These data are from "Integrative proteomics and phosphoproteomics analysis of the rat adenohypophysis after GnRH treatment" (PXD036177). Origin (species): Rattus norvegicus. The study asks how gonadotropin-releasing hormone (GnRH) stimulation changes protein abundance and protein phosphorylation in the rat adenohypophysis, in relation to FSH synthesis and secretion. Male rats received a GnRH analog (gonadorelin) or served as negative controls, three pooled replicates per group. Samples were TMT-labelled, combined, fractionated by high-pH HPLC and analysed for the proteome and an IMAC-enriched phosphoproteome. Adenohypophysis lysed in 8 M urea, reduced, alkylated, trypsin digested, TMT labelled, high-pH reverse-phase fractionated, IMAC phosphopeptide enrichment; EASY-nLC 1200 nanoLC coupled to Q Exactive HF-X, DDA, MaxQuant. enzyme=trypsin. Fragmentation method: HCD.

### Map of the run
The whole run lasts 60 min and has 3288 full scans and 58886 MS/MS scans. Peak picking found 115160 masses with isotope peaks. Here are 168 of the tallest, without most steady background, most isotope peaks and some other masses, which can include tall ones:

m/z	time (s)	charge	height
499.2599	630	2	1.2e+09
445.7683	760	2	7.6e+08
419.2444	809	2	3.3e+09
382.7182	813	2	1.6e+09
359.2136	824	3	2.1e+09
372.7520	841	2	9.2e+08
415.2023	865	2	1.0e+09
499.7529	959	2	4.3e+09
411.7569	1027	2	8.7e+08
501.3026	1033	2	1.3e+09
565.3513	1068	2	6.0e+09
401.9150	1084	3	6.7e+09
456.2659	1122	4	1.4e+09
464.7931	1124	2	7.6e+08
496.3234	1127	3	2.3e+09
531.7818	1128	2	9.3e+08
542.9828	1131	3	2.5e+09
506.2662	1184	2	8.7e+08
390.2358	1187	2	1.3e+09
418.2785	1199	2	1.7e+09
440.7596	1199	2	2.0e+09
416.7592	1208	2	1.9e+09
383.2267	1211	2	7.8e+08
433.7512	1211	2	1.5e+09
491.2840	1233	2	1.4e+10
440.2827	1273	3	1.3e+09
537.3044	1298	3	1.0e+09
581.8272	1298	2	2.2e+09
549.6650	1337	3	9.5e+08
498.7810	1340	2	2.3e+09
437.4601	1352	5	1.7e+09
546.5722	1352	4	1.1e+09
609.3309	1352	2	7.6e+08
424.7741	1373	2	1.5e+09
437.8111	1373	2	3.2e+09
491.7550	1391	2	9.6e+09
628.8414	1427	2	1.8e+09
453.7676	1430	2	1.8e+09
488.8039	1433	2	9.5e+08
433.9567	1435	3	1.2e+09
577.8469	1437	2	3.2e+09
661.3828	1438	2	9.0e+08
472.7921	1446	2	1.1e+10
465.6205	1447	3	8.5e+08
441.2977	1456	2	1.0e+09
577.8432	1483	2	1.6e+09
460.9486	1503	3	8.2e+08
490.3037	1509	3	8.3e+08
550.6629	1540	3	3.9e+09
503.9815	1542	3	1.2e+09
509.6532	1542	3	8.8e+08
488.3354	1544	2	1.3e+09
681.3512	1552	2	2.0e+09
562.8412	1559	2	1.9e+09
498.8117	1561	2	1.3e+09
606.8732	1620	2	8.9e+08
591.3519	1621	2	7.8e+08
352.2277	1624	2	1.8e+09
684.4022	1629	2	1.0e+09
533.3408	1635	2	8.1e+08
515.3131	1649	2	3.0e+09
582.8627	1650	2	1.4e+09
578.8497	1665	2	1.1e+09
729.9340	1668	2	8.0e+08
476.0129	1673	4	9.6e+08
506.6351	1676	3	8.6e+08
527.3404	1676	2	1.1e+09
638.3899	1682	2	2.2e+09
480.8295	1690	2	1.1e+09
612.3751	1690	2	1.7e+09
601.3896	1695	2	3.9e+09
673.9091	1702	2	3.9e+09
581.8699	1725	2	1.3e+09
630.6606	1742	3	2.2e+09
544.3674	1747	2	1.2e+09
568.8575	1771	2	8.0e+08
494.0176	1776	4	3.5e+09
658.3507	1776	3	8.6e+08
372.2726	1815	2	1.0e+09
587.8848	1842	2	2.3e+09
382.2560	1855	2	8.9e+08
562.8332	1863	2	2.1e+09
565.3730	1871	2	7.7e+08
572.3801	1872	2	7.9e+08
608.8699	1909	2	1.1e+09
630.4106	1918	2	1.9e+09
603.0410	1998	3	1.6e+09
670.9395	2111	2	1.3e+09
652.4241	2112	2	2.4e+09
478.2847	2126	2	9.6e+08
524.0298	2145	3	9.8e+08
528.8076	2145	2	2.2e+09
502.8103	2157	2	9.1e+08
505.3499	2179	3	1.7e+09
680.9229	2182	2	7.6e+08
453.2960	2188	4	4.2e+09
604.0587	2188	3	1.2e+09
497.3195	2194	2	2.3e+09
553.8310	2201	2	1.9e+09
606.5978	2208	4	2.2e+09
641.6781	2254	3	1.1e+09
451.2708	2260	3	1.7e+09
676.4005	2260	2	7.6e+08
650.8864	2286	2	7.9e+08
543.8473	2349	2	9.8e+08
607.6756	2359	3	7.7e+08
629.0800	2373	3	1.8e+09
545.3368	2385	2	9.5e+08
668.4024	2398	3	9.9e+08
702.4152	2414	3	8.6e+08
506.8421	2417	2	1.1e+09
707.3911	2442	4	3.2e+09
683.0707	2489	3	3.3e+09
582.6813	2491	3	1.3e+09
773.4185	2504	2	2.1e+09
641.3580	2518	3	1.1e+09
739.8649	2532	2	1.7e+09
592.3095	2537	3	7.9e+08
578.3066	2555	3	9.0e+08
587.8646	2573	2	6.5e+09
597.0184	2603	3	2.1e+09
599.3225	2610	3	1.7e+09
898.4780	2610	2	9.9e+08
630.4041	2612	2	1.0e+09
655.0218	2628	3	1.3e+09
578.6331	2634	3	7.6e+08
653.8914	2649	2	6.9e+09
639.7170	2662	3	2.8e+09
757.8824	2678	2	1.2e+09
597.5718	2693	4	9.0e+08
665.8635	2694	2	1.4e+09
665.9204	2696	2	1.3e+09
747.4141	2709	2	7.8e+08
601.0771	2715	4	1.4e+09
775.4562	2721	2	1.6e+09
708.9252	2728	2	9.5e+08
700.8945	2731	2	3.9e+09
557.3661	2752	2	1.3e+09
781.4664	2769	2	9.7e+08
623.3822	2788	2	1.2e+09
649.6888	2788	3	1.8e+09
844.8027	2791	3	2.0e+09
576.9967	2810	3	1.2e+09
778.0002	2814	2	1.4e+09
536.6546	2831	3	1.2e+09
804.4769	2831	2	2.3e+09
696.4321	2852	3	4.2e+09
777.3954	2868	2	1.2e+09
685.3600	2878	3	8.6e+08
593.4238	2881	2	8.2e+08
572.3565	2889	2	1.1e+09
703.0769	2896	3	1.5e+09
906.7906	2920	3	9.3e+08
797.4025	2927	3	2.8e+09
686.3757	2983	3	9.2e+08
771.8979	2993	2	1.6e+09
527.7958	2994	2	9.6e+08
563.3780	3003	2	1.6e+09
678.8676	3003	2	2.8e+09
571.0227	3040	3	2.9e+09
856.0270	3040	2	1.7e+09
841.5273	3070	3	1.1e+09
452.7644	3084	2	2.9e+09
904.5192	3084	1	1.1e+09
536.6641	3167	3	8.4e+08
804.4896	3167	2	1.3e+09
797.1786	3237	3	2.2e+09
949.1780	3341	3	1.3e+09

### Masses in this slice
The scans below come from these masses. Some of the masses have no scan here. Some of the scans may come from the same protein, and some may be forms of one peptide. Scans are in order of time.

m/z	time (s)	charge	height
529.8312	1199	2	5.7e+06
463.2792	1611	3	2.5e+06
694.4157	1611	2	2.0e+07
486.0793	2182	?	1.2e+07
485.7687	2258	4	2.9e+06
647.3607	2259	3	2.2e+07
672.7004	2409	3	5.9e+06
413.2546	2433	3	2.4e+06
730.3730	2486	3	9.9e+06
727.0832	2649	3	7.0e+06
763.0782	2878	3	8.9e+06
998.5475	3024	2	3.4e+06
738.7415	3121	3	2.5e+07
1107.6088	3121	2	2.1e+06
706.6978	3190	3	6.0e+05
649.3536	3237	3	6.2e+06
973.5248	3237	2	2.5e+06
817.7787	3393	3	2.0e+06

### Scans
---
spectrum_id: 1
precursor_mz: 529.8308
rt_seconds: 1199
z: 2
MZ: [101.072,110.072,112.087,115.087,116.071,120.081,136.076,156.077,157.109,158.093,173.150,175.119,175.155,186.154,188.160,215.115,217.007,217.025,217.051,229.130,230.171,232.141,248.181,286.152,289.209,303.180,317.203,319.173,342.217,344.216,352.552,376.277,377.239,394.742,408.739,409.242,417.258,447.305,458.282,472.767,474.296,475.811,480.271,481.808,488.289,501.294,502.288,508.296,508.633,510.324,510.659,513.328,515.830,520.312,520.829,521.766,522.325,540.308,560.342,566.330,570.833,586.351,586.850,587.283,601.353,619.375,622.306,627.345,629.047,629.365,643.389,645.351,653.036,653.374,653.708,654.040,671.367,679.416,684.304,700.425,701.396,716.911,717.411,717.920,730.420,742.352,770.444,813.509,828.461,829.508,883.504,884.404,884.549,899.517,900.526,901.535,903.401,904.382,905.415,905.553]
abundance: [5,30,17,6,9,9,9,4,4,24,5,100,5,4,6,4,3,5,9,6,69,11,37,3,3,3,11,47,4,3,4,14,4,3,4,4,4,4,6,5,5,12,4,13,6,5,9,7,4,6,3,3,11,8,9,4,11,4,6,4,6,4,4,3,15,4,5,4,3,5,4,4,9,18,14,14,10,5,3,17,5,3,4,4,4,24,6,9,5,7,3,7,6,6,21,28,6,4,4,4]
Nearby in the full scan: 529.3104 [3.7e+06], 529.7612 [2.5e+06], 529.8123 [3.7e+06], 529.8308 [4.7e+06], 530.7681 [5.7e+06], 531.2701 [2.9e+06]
Putative IDs:
* (tmt)-SQGVVLAR	0.70
Ions assigned: {"y1": 175.119, "intact tag": 230.171, "y1-NH3": 158.093, "b5": 700.425, "R-NH3 immonium": 112.087, "b4": 601.353, "b1": 317.203, "b6": 813.509, "parent-H2O++": 520.829, "b3": 502.288, "y2-NH3": 229.130, "b7": 884.549, "Q immonium": 101.072, "a3": 474.296, "y1-H2O": 157.109, "y3-NH3": 342.217, "a1": 289.209}

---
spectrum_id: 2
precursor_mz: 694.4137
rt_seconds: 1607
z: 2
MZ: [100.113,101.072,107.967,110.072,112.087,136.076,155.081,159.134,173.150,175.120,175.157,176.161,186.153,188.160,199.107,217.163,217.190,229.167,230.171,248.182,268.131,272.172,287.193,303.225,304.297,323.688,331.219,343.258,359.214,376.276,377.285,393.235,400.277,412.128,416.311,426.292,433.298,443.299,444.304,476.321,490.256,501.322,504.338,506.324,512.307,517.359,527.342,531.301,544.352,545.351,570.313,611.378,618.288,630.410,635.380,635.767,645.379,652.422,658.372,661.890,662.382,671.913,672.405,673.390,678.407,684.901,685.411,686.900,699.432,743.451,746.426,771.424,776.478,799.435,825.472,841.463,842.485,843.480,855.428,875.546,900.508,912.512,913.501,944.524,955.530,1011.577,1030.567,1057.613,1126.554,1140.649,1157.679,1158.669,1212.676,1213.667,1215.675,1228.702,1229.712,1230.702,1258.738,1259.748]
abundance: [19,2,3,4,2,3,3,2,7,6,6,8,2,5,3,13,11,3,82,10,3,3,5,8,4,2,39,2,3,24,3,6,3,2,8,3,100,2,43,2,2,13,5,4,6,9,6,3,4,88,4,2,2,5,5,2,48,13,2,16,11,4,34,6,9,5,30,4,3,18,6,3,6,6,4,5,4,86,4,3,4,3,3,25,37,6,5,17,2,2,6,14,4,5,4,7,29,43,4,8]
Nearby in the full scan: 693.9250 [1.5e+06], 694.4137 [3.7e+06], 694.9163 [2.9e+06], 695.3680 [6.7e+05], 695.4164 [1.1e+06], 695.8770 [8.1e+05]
Putative IDs:
* (tmt)-TLTPTPDGK(tmt)	0.99
Ions assigned: {"y2": 433.298, "b3": 545.351, "y6": 843.480, "intact tag": 230.171, "y4": 645.379, "b2": 444.304, "b1": 331.219, "b7": 955.530, "parent-H2O++": 685.411, "y7": 944.524, "y1": 376.276, "b5": 743.451, "y8": 1057.613, "a3": 517.359, "a1": 303.225, "a2": 416.311, "b3-H2O": 527.342, "y5": 746.426, "y6-H2O": 825.472, "b2-H2O": 426.292, "y3-NH3": 531.301, "TP internal": 199.107}

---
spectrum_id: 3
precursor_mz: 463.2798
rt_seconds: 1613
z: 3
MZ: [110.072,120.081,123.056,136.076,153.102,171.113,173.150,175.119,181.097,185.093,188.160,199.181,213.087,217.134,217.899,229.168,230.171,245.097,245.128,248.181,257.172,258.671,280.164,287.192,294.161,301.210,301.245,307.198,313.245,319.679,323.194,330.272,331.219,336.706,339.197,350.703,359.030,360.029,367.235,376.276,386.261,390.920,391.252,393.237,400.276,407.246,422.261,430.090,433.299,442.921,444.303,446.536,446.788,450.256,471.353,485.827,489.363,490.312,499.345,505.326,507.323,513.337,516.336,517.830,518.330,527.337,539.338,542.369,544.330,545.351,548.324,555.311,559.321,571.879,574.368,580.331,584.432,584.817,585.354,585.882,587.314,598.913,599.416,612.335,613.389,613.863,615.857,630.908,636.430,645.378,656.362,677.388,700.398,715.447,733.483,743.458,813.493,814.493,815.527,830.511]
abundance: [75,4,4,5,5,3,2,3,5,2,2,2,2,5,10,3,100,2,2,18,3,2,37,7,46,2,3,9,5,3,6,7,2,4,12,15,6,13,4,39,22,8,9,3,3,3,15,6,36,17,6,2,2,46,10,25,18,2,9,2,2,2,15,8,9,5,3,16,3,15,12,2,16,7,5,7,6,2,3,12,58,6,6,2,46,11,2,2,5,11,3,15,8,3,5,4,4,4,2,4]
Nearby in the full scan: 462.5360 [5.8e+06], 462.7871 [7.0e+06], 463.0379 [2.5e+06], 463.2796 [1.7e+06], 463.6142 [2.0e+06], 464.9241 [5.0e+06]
The same neutral mass as scan 2, in a different charge state and at about the same time. Shared peaks include that scan's b1, b2, b3, b5, y1, y2 and y4.
Putative IDs:
* (tmt)-TLTPTPDGK(tmt)	0.90
Ions assigned: {"intact tag": 230.171, "y1": 376.276, "y2": 433.299, "b3": 545.351, "y3": 548.324, "y4": 645.378, "y4++": 323.194, "b2": 444.303, "b3-H2O": 527.337, "b5": 743.458, "b1": 331.219}
Apparently also in the isolation window: (tmt)-GYHLLK(tmt)PM(ox)GK(tmt) (4+, m/z 462.54): b2 450.256, y3 580.331, b3 587.314, y4 677.388, b4 700.398

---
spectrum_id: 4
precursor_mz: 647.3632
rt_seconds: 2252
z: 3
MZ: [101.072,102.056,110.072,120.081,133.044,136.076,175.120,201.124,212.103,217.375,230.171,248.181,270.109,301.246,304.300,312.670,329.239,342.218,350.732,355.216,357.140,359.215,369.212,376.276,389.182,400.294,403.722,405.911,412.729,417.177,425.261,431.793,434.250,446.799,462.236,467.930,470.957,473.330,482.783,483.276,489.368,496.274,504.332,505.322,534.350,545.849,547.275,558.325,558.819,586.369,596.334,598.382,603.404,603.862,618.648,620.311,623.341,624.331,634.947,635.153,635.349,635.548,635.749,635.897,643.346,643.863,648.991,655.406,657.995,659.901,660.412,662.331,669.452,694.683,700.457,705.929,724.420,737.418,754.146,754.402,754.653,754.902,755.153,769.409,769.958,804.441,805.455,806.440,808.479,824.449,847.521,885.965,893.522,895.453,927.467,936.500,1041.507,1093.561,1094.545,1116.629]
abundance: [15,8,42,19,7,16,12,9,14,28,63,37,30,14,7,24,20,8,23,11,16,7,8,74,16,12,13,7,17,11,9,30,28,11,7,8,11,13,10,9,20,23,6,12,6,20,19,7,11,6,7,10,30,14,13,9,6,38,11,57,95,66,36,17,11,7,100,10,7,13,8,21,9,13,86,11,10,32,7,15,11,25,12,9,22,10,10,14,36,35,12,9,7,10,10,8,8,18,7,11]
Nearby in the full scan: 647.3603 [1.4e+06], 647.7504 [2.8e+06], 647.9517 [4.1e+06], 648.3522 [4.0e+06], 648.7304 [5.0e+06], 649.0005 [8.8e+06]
Putative IDs:
* (tmt)-EHQISPGDFPNLK(tmt)	0.99
Ions assigned: {"y4": 700.457, "y1": 376.276, "intact tag": 230.171, "H immonium": 110.072, "b3": 624.331, "b5": 824.449, "b4": 737.418, "PGD internal": 270.109, "y3": 603.404, "b3++": 312.670, "b2": 496.274, "y4++": 350.732, "y2": 489.368, "F immonium": 120.081, "b8++": 547.275, "b8": 1093.561, "b5++": 412.729, "SPGD internal": 357.140, "Q immonium": 101.072, "b5-H2O": 806.440, "b5-H2O++": 403.722, "y5": 847.521, "y8++": 558.819, "y8": 1116.629, "PGDF internal": 417.177, "E immonium": 102.056, "b4++": 369.212, "y4-NH3++": 342.218, "b1": 359.215, "a3": 596.334}

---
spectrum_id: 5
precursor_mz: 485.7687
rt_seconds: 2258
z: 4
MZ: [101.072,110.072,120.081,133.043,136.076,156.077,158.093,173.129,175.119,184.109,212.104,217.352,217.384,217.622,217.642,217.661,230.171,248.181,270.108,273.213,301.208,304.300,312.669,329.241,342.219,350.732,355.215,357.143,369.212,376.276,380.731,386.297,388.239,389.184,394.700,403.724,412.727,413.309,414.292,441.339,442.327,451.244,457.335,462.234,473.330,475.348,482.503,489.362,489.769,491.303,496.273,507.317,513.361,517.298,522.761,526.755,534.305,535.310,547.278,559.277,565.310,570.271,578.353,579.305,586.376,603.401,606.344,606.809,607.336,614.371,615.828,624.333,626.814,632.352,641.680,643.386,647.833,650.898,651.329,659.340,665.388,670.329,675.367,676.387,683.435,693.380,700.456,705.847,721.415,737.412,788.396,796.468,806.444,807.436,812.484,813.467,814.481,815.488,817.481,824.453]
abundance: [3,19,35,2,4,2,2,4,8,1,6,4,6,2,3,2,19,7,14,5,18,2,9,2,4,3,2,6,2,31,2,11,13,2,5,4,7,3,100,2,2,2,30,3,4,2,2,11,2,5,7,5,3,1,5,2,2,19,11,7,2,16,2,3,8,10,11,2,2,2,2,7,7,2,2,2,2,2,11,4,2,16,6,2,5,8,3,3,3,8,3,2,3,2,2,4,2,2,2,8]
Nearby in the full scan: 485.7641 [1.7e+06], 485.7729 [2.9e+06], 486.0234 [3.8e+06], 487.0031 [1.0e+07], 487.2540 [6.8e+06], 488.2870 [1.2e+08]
The same neutral mass as scan 4, at another charge and at about the same time. Recurring here: scan 4's b5, b5++, b8++, y1, y2, y3, y4 and y4++.
Putative IDs:
* (tmt)-EHQISPGDFPNLK(tmt)	0.90
Ions assigned: {"F immonium": 120.081, "y1": 376.276, "H immonium": 110.072, "intact tag": 230.171, "PGD internal": 270.108, "b8++": 547.278, "y2": 489.362, "y3": 603.401, "b3++": 312.669, "y3-NH3": 586.376, "b5": 824.453, "b4": 737.412, "b3": 624.333, "b5++": 412.727, "b2": 496.273, "SPGD internal": 357.143, "y4-NH3": 683.435, "y4-NH3++": 342.219, "b5-H2O++": 403.724, "y4++": 350.732, "b5-H2O": 806.444, "Q immonium": 101.072, "y4": 700.456, "b4++": 369.212, "b7++": 489.769}

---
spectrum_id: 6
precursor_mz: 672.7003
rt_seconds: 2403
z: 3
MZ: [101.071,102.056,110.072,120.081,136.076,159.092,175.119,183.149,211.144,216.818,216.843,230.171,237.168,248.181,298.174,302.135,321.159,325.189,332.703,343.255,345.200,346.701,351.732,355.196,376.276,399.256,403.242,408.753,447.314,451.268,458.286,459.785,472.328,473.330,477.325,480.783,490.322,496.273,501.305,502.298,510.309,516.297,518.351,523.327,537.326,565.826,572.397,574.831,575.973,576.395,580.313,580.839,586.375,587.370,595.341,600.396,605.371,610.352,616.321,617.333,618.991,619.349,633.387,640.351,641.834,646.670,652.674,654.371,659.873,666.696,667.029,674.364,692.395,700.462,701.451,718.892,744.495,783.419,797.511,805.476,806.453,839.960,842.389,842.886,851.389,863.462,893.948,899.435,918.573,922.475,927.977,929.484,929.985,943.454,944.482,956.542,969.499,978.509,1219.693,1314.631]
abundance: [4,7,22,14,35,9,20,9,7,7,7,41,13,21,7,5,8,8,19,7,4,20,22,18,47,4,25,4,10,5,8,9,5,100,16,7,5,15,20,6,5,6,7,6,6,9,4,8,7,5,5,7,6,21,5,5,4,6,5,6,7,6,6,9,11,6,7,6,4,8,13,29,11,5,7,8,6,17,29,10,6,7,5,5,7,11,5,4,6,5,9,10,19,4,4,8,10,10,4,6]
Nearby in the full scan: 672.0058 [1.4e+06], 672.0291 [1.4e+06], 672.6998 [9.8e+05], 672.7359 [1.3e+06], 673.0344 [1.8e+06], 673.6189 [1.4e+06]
Putative IDs:
* (tmt)-K(tmt)N(deam)NSGLSFEELYR	0.95
Ions assigned: {"intact tag": 230.171, "Y immonium": 136.076, "b2++": 351.732, "y1": 175.119, "b10++": 783.419, "F immonium": 120.081, "parent-NH3+++": 667.029, "b9++": 718.892, "parent-H2O+++": 666.696, "y2-NH3": 321.159, "b7++": 580.839, "b11++": 839.960, "E immonium": 102.056, "b5++": 480.783, "y11": 1314.631, "b6++": 537.326, "b8++": 654.371, "y3": 451.268, "y4": 580.313, "b3++": 408.753, "y7": 943.454}

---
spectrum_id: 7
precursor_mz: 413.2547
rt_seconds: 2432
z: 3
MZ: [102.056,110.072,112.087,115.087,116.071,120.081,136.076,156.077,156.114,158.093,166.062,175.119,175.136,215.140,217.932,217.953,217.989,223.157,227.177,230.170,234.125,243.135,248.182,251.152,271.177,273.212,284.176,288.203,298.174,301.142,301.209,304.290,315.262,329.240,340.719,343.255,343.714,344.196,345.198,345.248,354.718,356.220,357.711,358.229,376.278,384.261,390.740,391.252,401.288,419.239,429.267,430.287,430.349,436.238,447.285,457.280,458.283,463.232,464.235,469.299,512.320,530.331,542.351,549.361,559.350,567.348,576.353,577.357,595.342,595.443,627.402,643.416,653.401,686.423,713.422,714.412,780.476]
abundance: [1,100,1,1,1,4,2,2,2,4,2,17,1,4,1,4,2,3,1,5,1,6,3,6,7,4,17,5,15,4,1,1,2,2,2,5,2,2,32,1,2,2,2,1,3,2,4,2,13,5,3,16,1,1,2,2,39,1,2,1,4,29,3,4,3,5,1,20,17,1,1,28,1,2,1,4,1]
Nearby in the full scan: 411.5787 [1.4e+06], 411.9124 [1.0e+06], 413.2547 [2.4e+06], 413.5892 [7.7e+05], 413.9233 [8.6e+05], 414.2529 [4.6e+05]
Putative IDs:
* (tmt)-DLHLEILR	0.99
Ions assigned: {"H immonium": 110.072, "b2": 458.283, "b1": 345.198, "y4": 530.331, "y5": 643.416, "y1": 175.119, "b3": 595.342, "a2": 430.287, "b3++": 298.174, "y3": 401.288, "y2-NH3": 271.177, "LE internal": 243.135, "LH internal": 251.152, "intact tag": 230.170, "y2": 288.203, "b5++": 419.239, "a3": 567.348, "y6++": 390.740, "y4-H2O": 512.320, "LE-CO internal": 215.140, "y1-NH3": 158.093, "LH-CO internal": 223.157, "LEI internal": 356.220, "b4++": 354.718, "y3-NH3": 384.261, "y7++": 447.285, "R-NH3 immonium": 112.087, "E immonium": 102.056, "IL internal": 227.177, "y6": 780.476}

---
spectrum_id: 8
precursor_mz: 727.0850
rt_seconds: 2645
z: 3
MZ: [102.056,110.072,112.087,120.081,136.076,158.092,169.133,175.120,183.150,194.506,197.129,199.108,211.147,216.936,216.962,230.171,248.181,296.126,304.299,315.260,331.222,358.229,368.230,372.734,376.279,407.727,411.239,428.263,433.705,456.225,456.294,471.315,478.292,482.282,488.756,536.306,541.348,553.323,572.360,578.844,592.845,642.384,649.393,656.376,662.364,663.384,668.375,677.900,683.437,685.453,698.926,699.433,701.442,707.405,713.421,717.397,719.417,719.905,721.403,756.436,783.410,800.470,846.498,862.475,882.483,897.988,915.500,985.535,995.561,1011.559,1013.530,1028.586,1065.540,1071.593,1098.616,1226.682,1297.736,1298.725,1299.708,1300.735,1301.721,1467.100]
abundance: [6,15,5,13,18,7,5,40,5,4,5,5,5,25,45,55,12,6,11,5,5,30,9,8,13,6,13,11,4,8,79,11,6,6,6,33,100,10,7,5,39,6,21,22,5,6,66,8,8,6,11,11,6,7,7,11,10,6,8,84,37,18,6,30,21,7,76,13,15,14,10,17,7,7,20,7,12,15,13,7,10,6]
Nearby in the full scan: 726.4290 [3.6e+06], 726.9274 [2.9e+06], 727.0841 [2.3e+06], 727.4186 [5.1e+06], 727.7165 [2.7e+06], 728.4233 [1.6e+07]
Putative IDs:
* (tmt)-RQEVISELLVTEAAHVR	0.95
Ions assigned: {"intact tag": 230.171, "y1": 175.120, "b8++": 592.845, "y7": 783.410, "b7++": 536.306, "b9++": 649.393, "y8": 882.483, "H immonium": 110.072, "y9": 995.561, "y3": 411.239, "b10++ isotope": 699.433, "b5++": 428.263, "b10++": 698.926, "y5": 553.323, "y13++": 719.417, "parent-NH3+++": 721.403, "b7": 1071.593, "y1-NH3": 158.092, "y4": 482.282, "E immonium": 102.056, "R-NH3 immonium": 112.087}

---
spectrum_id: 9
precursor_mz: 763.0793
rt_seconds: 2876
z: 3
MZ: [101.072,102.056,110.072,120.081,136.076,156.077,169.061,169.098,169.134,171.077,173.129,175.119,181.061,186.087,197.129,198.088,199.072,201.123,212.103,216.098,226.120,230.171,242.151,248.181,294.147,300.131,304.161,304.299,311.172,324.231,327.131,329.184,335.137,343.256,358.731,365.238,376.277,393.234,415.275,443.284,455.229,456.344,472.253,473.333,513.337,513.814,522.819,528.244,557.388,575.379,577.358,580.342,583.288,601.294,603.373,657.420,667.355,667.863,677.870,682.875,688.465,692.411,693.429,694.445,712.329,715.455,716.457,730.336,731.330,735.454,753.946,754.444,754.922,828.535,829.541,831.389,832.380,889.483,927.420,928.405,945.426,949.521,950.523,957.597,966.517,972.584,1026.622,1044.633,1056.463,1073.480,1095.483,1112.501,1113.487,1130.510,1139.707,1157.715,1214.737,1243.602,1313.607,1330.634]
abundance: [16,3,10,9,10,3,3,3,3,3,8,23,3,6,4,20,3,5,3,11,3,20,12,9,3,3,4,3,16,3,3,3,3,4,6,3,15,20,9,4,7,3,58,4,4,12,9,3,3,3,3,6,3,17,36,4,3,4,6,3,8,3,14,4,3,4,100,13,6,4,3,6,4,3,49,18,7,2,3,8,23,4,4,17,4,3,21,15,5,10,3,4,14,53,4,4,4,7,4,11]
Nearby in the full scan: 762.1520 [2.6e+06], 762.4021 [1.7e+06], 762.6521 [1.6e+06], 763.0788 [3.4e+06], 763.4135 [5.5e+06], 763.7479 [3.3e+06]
Putative IDs:
* (tmt)-YPLLLQSIGQNTEEPAER	0.99
Ions assigned: {"b4": 716.457, "y4": 472.253, "y10": 1130.510, "b5": 829.541, "b3": 603.373, "y8": 945.426, "y1": 175.119, "b7-H2O": 1026.622, "intact tag": 230.171, "b1": 393.234, "QS-H2O internal": 198.088, "y7": 831.389, "b6": 957.597, "y5": 601.294, "Q immonium": 101.072, "LQS-H2O internal": 311.172, "b7": 1044.633, "y10-NH3": 1113.487, "y6": 730.336, "LQ internal": 242.151, "QS internal": 216.098, "y12": 1330.634, "Y immonium": 136.076, "y9": 1073.480, "a4": 688.465, "SI-CO internal": 173.129, "y8-NH3": 928.405, "y4-NH3": 455.229, "y11": 1243.602, "GQ internal": 186.087, "y9-NH3": 1056.463, "SI internal": 201.123, "y2": 304.161, "b8": 1157.715, "b9": 1214.737, "b8-H2O": 1139.707, "y12-NH3": 1313.607, "y10-H2O": 1112.501, "E immonium": 102.056, "a1": 365.238, "y9-H2O++": 528.244, "LQS internal": 329.184, "y6-H2O": 712.329, "a3": 575.379, "y8-H2O": 927.420, "PA internal": 169.098, "GQN internal": 300.131, "PLL internal": 324.231, "y5-H2O": 583.288}

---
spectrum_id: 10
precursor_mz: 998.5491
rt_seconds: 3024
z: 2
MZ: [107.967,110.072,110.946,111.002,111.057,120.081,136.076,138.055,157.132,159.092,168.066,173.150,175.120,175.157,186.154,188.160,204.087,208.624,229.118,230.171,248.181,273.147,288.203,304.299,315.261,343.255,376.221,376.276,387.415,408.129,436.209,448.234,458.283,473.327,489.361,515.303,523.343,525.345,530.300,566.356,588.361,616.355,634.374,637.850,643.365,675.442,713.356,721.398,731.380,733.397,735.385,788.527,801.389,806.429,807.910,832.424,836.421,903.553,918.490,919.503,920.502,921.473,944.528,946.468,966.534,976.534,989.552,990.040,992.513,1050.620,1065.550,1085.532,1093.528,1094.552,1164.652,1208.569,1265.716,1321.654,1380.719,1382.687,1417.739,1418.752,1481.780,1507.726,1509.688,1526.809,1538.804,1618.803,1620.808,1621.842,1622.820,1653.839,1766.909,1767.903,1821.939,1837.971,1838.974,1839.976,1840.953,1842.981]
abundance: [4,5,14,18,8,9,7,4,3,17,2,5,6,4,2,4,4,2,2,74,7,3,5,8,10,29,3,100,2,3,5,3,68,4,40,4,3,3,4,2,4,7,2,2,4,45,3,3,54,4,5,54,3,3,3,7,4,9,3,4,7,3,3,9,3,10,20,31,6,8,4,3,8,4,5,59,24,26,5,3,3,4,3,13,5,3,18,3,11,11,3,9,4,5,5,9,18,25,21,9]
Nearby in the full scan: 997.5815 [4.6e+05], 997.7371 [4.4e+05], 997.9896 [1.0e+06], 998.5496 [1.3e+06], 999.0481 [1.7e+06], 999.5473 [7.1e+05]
Putative IDs:
* (tmt)-LDGTDTNFDIWIK(tmt)	0.99
Ions assigned: {"y1": 376.276, "intact tag": 230.171, "b2": 458.283, "b9": 1208.569, "y4": 788.527, "b5": 731.380, "y3": 675.442, "y2": 489.361, "parent-NH3++": 990.040, "b1": 343.255, "b10": 1321.654, "y8": 1265.716, "parent-H2O++": 989.552, "y11": 1538.804, "W immonium": 159.092, "b11": 1507.726, "b12": 1620.808, "a1": 315.261, "y12": 1653.839, "y5": 903.553, "b7": 946.468, "F immonium": 120.081, "y6": 1050.620, "b8": 1093.528, "b6": 832.424, "b4": 616.355, "y7": 1164.652, "y9": 1380.719, "b3": 515.303, "a8": 1065.550, "y10": 1481.780, "DI internal": 229.118}

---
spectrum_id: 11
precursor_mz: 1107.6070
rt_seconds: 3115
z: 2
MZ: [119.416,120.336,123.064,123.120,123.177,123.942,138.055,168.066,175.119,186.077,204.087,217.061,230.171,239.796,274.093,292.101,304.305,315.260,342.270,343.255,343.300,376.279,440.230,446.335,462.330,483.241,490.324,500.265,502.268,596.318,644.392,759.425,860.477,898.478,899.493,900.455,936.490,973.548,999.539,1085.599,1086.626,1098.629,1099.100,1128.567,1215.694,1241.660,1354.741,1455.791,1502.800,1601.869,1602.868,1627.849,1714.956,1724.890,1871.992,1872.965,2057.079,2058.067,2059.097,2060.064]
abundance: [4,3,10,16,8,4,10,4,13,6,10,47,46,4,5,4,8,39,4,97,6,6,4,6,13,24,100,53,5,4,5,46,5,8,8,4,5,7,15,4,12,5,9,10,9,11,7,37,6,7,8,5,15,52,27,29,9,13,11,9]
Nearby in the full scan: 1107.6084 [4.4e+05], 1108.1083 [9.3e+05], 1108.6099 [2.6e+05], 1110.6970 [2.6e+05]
Putative IDs:
* (tmt)-IFPGDTILETGEVIPPMR	0.99
Ions assigned: {"b2": 490.324, "b1": 343.255, "y4": 500.265, "y16": 1724.890, "intact tag": 230.171, "b5": 759.425, "a1": 315.260, "y13": 1455.791, "y17": 1871.992, "y4-NH3": 483.241, "y9": 999.539, "b14": 1714.956, "y1": 175.119, "a2": 462.330, "b8": 1086.626, "y11": 1241.660, "y10": 1128.567, "parent-NH3++": 1099.100, "b9": 1215.694, "b13 isotope": 1602.868, "y8": 898.478, "b13": 1601.869, "y12": 1354.741, "b7": 973.548, "b12": 1502.800, "b4": 644.392, "y17++": 936.490, "y15": 1627.849, "b6": 860.477, "y5-NH3": 596.318}

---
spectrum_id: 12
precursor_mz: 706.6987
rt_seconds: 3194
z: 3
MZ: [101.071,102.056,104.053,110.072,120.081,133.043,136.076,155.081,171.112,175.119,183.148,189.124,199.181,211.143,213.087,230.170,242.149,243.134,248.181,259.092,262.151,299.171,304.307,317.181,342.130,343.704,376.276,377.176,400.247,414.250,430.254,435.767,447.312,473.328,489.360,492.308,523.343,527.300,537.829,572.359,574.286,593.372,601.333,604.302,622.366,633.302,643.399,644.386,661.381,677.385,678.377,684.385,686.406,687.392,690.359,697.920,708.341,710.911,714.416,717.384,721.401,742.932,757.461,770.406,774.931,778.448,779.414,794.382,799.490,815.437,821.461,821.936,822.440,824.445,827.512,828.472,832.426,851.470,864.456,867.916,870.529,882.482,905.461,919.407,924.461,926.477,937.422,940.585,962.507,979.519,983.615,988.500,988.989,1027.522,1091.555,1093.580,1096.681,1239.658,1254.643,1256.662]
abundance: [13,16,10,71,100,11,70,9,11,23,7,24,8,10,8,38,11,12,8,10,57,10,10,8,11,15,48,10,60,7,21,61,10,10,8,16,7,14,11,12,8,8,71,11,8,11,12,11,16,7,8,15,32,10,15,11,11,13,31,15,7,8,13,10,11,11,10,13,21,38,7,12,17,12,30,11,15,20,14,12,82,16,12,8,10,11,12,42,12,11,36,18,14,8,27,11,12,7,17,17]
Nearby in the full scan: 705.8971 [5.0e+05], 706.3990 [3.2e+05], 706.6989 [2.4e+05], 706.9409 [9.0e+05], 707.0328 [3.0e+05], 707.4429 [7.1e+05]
Putative IDs:
* (tmt)-QTIAGDFEYFLNLN(deam)SR	0.98
Ions assigned: {"F immonium": 120.081, "Y immonium": 136.076, "y2": 262.151, "b6": 815.437, "intact tag": 230.170, "b8": 1091.555, "y1": 175.119, "b9": 1254.643, "E immonium": 102.056, "y6": 717.384, "y7": 864.456, "Q immonium": 101.071, "b7": 962.507, "b3": 572.359, "b4": 643.399, "IAG internal": 242.149, "y5": 604.302, "y3": 377.176, "y8": 1027.522}

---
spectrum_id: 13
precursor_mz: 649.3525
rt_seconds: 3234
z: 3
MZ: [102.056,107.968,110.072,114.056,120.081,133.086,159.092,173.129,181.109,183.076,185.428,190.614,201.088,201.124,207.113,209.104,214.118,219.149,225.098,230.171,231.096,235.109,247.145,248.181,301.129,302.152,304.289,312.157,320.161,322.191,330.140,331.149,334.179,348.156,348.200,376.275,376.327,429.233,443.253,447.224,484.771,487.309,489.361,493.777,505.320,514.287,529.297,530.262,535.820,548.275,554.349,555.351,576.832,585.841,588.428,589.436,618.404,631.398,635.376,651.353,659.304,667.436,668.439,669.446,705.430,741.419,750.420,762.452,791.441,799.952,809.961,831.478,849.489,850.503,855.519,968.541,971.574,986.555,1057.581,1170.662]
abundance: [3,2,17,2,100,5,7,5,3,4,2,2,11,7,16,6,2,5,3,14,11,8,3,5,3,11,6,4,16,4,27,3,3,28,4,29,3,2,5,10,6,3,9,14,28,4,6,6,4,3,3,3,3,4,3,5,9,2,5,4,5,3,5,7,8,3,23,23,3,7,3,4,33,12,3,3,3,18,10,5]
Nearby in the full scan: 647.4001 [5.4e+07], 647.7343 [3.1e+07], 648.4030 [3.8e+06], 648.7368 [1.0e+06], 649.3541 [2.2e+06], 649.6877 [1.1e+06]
Putative IDs:
* (ac)-ASFVTEVLAHSGSLEK(tmt)	0.99
Ions assigned: {"F immonium": 120.081, "y6": 849.489, "y1": 376.275, "b3": 348.156, "y2": 505.320, "b3-H2O": 330.140, "y5": 762.452, "y12++": 750.420, "y7": 986.555, "H immonium": 110.072, "SF-CO internal": 207.113, "a3": 320.161, "y7++": 493.777, "intact tag": 230.171, "b2": 201.088, "TE internal": 231.096, "y8": 1057.581, "b4": 447.224, "y3": 618.404, "SF internal": 235.109, "y4": 705.430, "VT internal": 201.124, "y13++": 799.952, "AH internal": 209.104, "y7-H2O++": 484.771, "y8++": 529.297, "b5-H2O": 530.262, "y10++": 635.376, "b6-H2O": 659.304, "FV-CO internal": 219.149, "TEVL internal": 443.253, "VT-CO internal": 173.129, "y9": 1170.662, "LAH internal": 322.191, "y6-H2O": 831.478, "b2-H2O": 183.076, "y9++": 585.841, "y13-NH3++": 791.441, "y7-H2O": 968.541, "HS internal": 225.098, "y12-H2O++": 741.419, "b5": 548.275, "FV internal": 247.145, "SFV internal": 334.179, "y2-H2O": 487.309, "E immonium": 102.056, "AH-CO internal": 181.109, "y9-H2O++": 576.832, "VTEV internal": 429.233, "b1": 114.056}

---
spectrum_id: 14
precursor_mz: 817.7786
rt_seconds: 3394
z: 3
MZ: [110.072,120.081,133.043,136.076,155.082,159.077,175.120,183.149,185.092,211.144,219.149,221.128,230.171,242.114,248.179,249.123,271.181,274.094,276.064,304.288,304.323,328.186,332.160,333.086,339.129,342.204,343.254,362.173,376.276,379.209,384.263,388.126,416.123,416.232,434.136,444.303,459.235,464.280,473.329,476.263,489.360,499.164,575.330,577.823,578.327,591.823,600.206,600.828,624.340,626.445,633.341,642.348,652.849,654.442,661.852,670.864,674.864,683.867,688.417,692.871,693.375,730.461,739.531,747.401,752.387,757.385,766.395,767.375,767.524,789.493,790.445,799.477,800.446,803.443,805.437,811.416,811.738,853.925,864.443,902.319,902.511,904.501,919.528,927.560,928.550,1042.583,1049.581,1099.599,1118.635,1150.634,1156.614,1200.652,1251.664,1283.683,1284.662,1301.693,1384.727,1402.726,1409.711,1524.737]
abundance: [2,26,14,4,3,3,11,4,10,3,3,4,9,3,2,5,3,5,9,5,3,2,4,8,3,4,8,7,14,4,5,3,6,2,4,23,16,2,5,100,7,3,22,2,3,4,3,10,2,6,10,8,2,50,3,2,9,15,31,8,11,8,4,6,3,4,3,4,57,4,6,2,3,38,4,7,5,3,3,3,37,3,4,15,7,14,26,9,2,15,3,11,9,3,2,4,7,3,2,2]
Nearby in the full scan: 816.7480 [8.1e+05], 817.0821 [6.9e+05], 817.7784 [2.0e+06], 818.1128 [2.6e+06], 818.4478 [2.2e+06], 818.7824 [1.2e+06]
Putative IDs:
* (tmt)-LTPILC(cam)DGTTTFVDLVPGFR	0.99
Ions assigned: {"y4": 476.263, "b5": 767.524, "b4": 654.442, "y7": 803.443, "y8": 902.511, "y6": 688.417, "y9": 1049.581, "F immonium": 120.081, "b2": 444.303, "y5": 575.330, "y4-NH3": 459.235, "y10": 1150.634, "b6": 927.560, "b7": 1042.583, "C(cam) immonium": 133.043, "b9": 1200.652, "y1": 175.120, "y11": 1251.664, "b8": 1099.599, "intact tag": 230.171, "C(cam)D internal": 276.064, "b1": 343.254, "C(cam)DG internal": 333.086, "FVD internal": 362.173, "b11-H2O": 1384.727, "a4": 626.445, "TF internal": 249.123, "b10": 1301.693, "TF-CO internal": 221.128, "C(cam)DGT internal": 434.136, "y3": 379.209, "a5": 739.531, "PI-CO internal": 183.149, "GT internal": 159.077, "PI internal": 211.144, "PG internal": 155.082, "b10-H2O": 1283.683, "VDL internal": 328.186}

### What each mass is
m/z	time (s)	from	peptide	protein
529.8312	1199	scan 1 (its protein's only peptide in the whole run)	(tmt)-SQGVVLAR (uncertain)	Cyp2d4, if the peptide is right (rests on one peptide)
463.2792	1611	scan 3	(tmt)-TLTPTPDGK(tmt)	Arhgef1
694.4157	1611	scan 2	(tmt)-TLTPTPDGK(tmt)	Arhgef1
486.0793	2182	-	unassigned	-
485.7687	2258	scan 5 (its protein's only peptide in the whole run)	(tmt)-EHQISPGDFPNLK(tmt)	Ehd3 (rests on one peptide)
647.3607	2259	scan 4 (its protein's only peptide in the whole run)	(tmt)-EHQISPGDFPNLK(tmt)	Ehd3 (rests on one peptide)
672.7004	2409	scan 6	(tmt)-K(tmt)N(deam)NSGLSFEELYR	Cul3
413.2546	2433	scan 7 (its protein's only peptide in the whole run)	(tmt)-DLHLEILR	Ccdc92b (rests on one peptide)
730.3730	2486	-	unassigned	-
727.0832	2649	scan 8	(tmt)-RQEVISELLVTEAAHVR	Arhgef1
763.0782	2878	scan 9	(tmt)-YPLLLQSIGQNTEEPAER	Arhgef1
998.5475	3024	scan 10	(tmt)-LDGTDTNFDIWIK(tmt)	Sugt1
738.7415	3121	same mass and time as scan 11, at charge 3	(tmt)-IFPGDTILETGEVIPPMR	Ndufb6
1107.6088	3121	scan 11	(tmt)-IFPGDTILETGEVIPPMR	Ndufb6
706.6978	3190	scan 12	(tmt)-QTIAGDFEYFLNLN(deam)SR	Cul3
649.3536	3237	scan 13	(ac)-ASFVTEVLAHSGSLEK(tmt)	Zw10
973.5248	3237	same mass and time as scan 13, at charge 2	(ac)-ASFVTEVLAHSGSLEK(tmt)	Zw10
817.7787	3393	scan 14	(tmt)-LTPILC(cam)DGTTTFVDLVPGFR	Zw10

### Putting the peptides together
- Scans 2, 3, 8 and 9: 3 peptides of Rho guanine nucleotide exchange factor 1 (Arhgef1, Q9Z1I6). These scans cover residues 415-431, 566-583 and 691-699 of its 919 residues.
- Scans 6 and 12: 2 peptides of Cullin-3 (Cul3, B5DF89). These scans cover residues 47-59 and 368-383 of its 768 residues.
- Scans 13 and 14: 2 peptides of Centromere/kinetochore protein zw10 homolog (Zw10, Q4V8C2). These scans cover residues 2-17 and 561-580 of its 777 residues.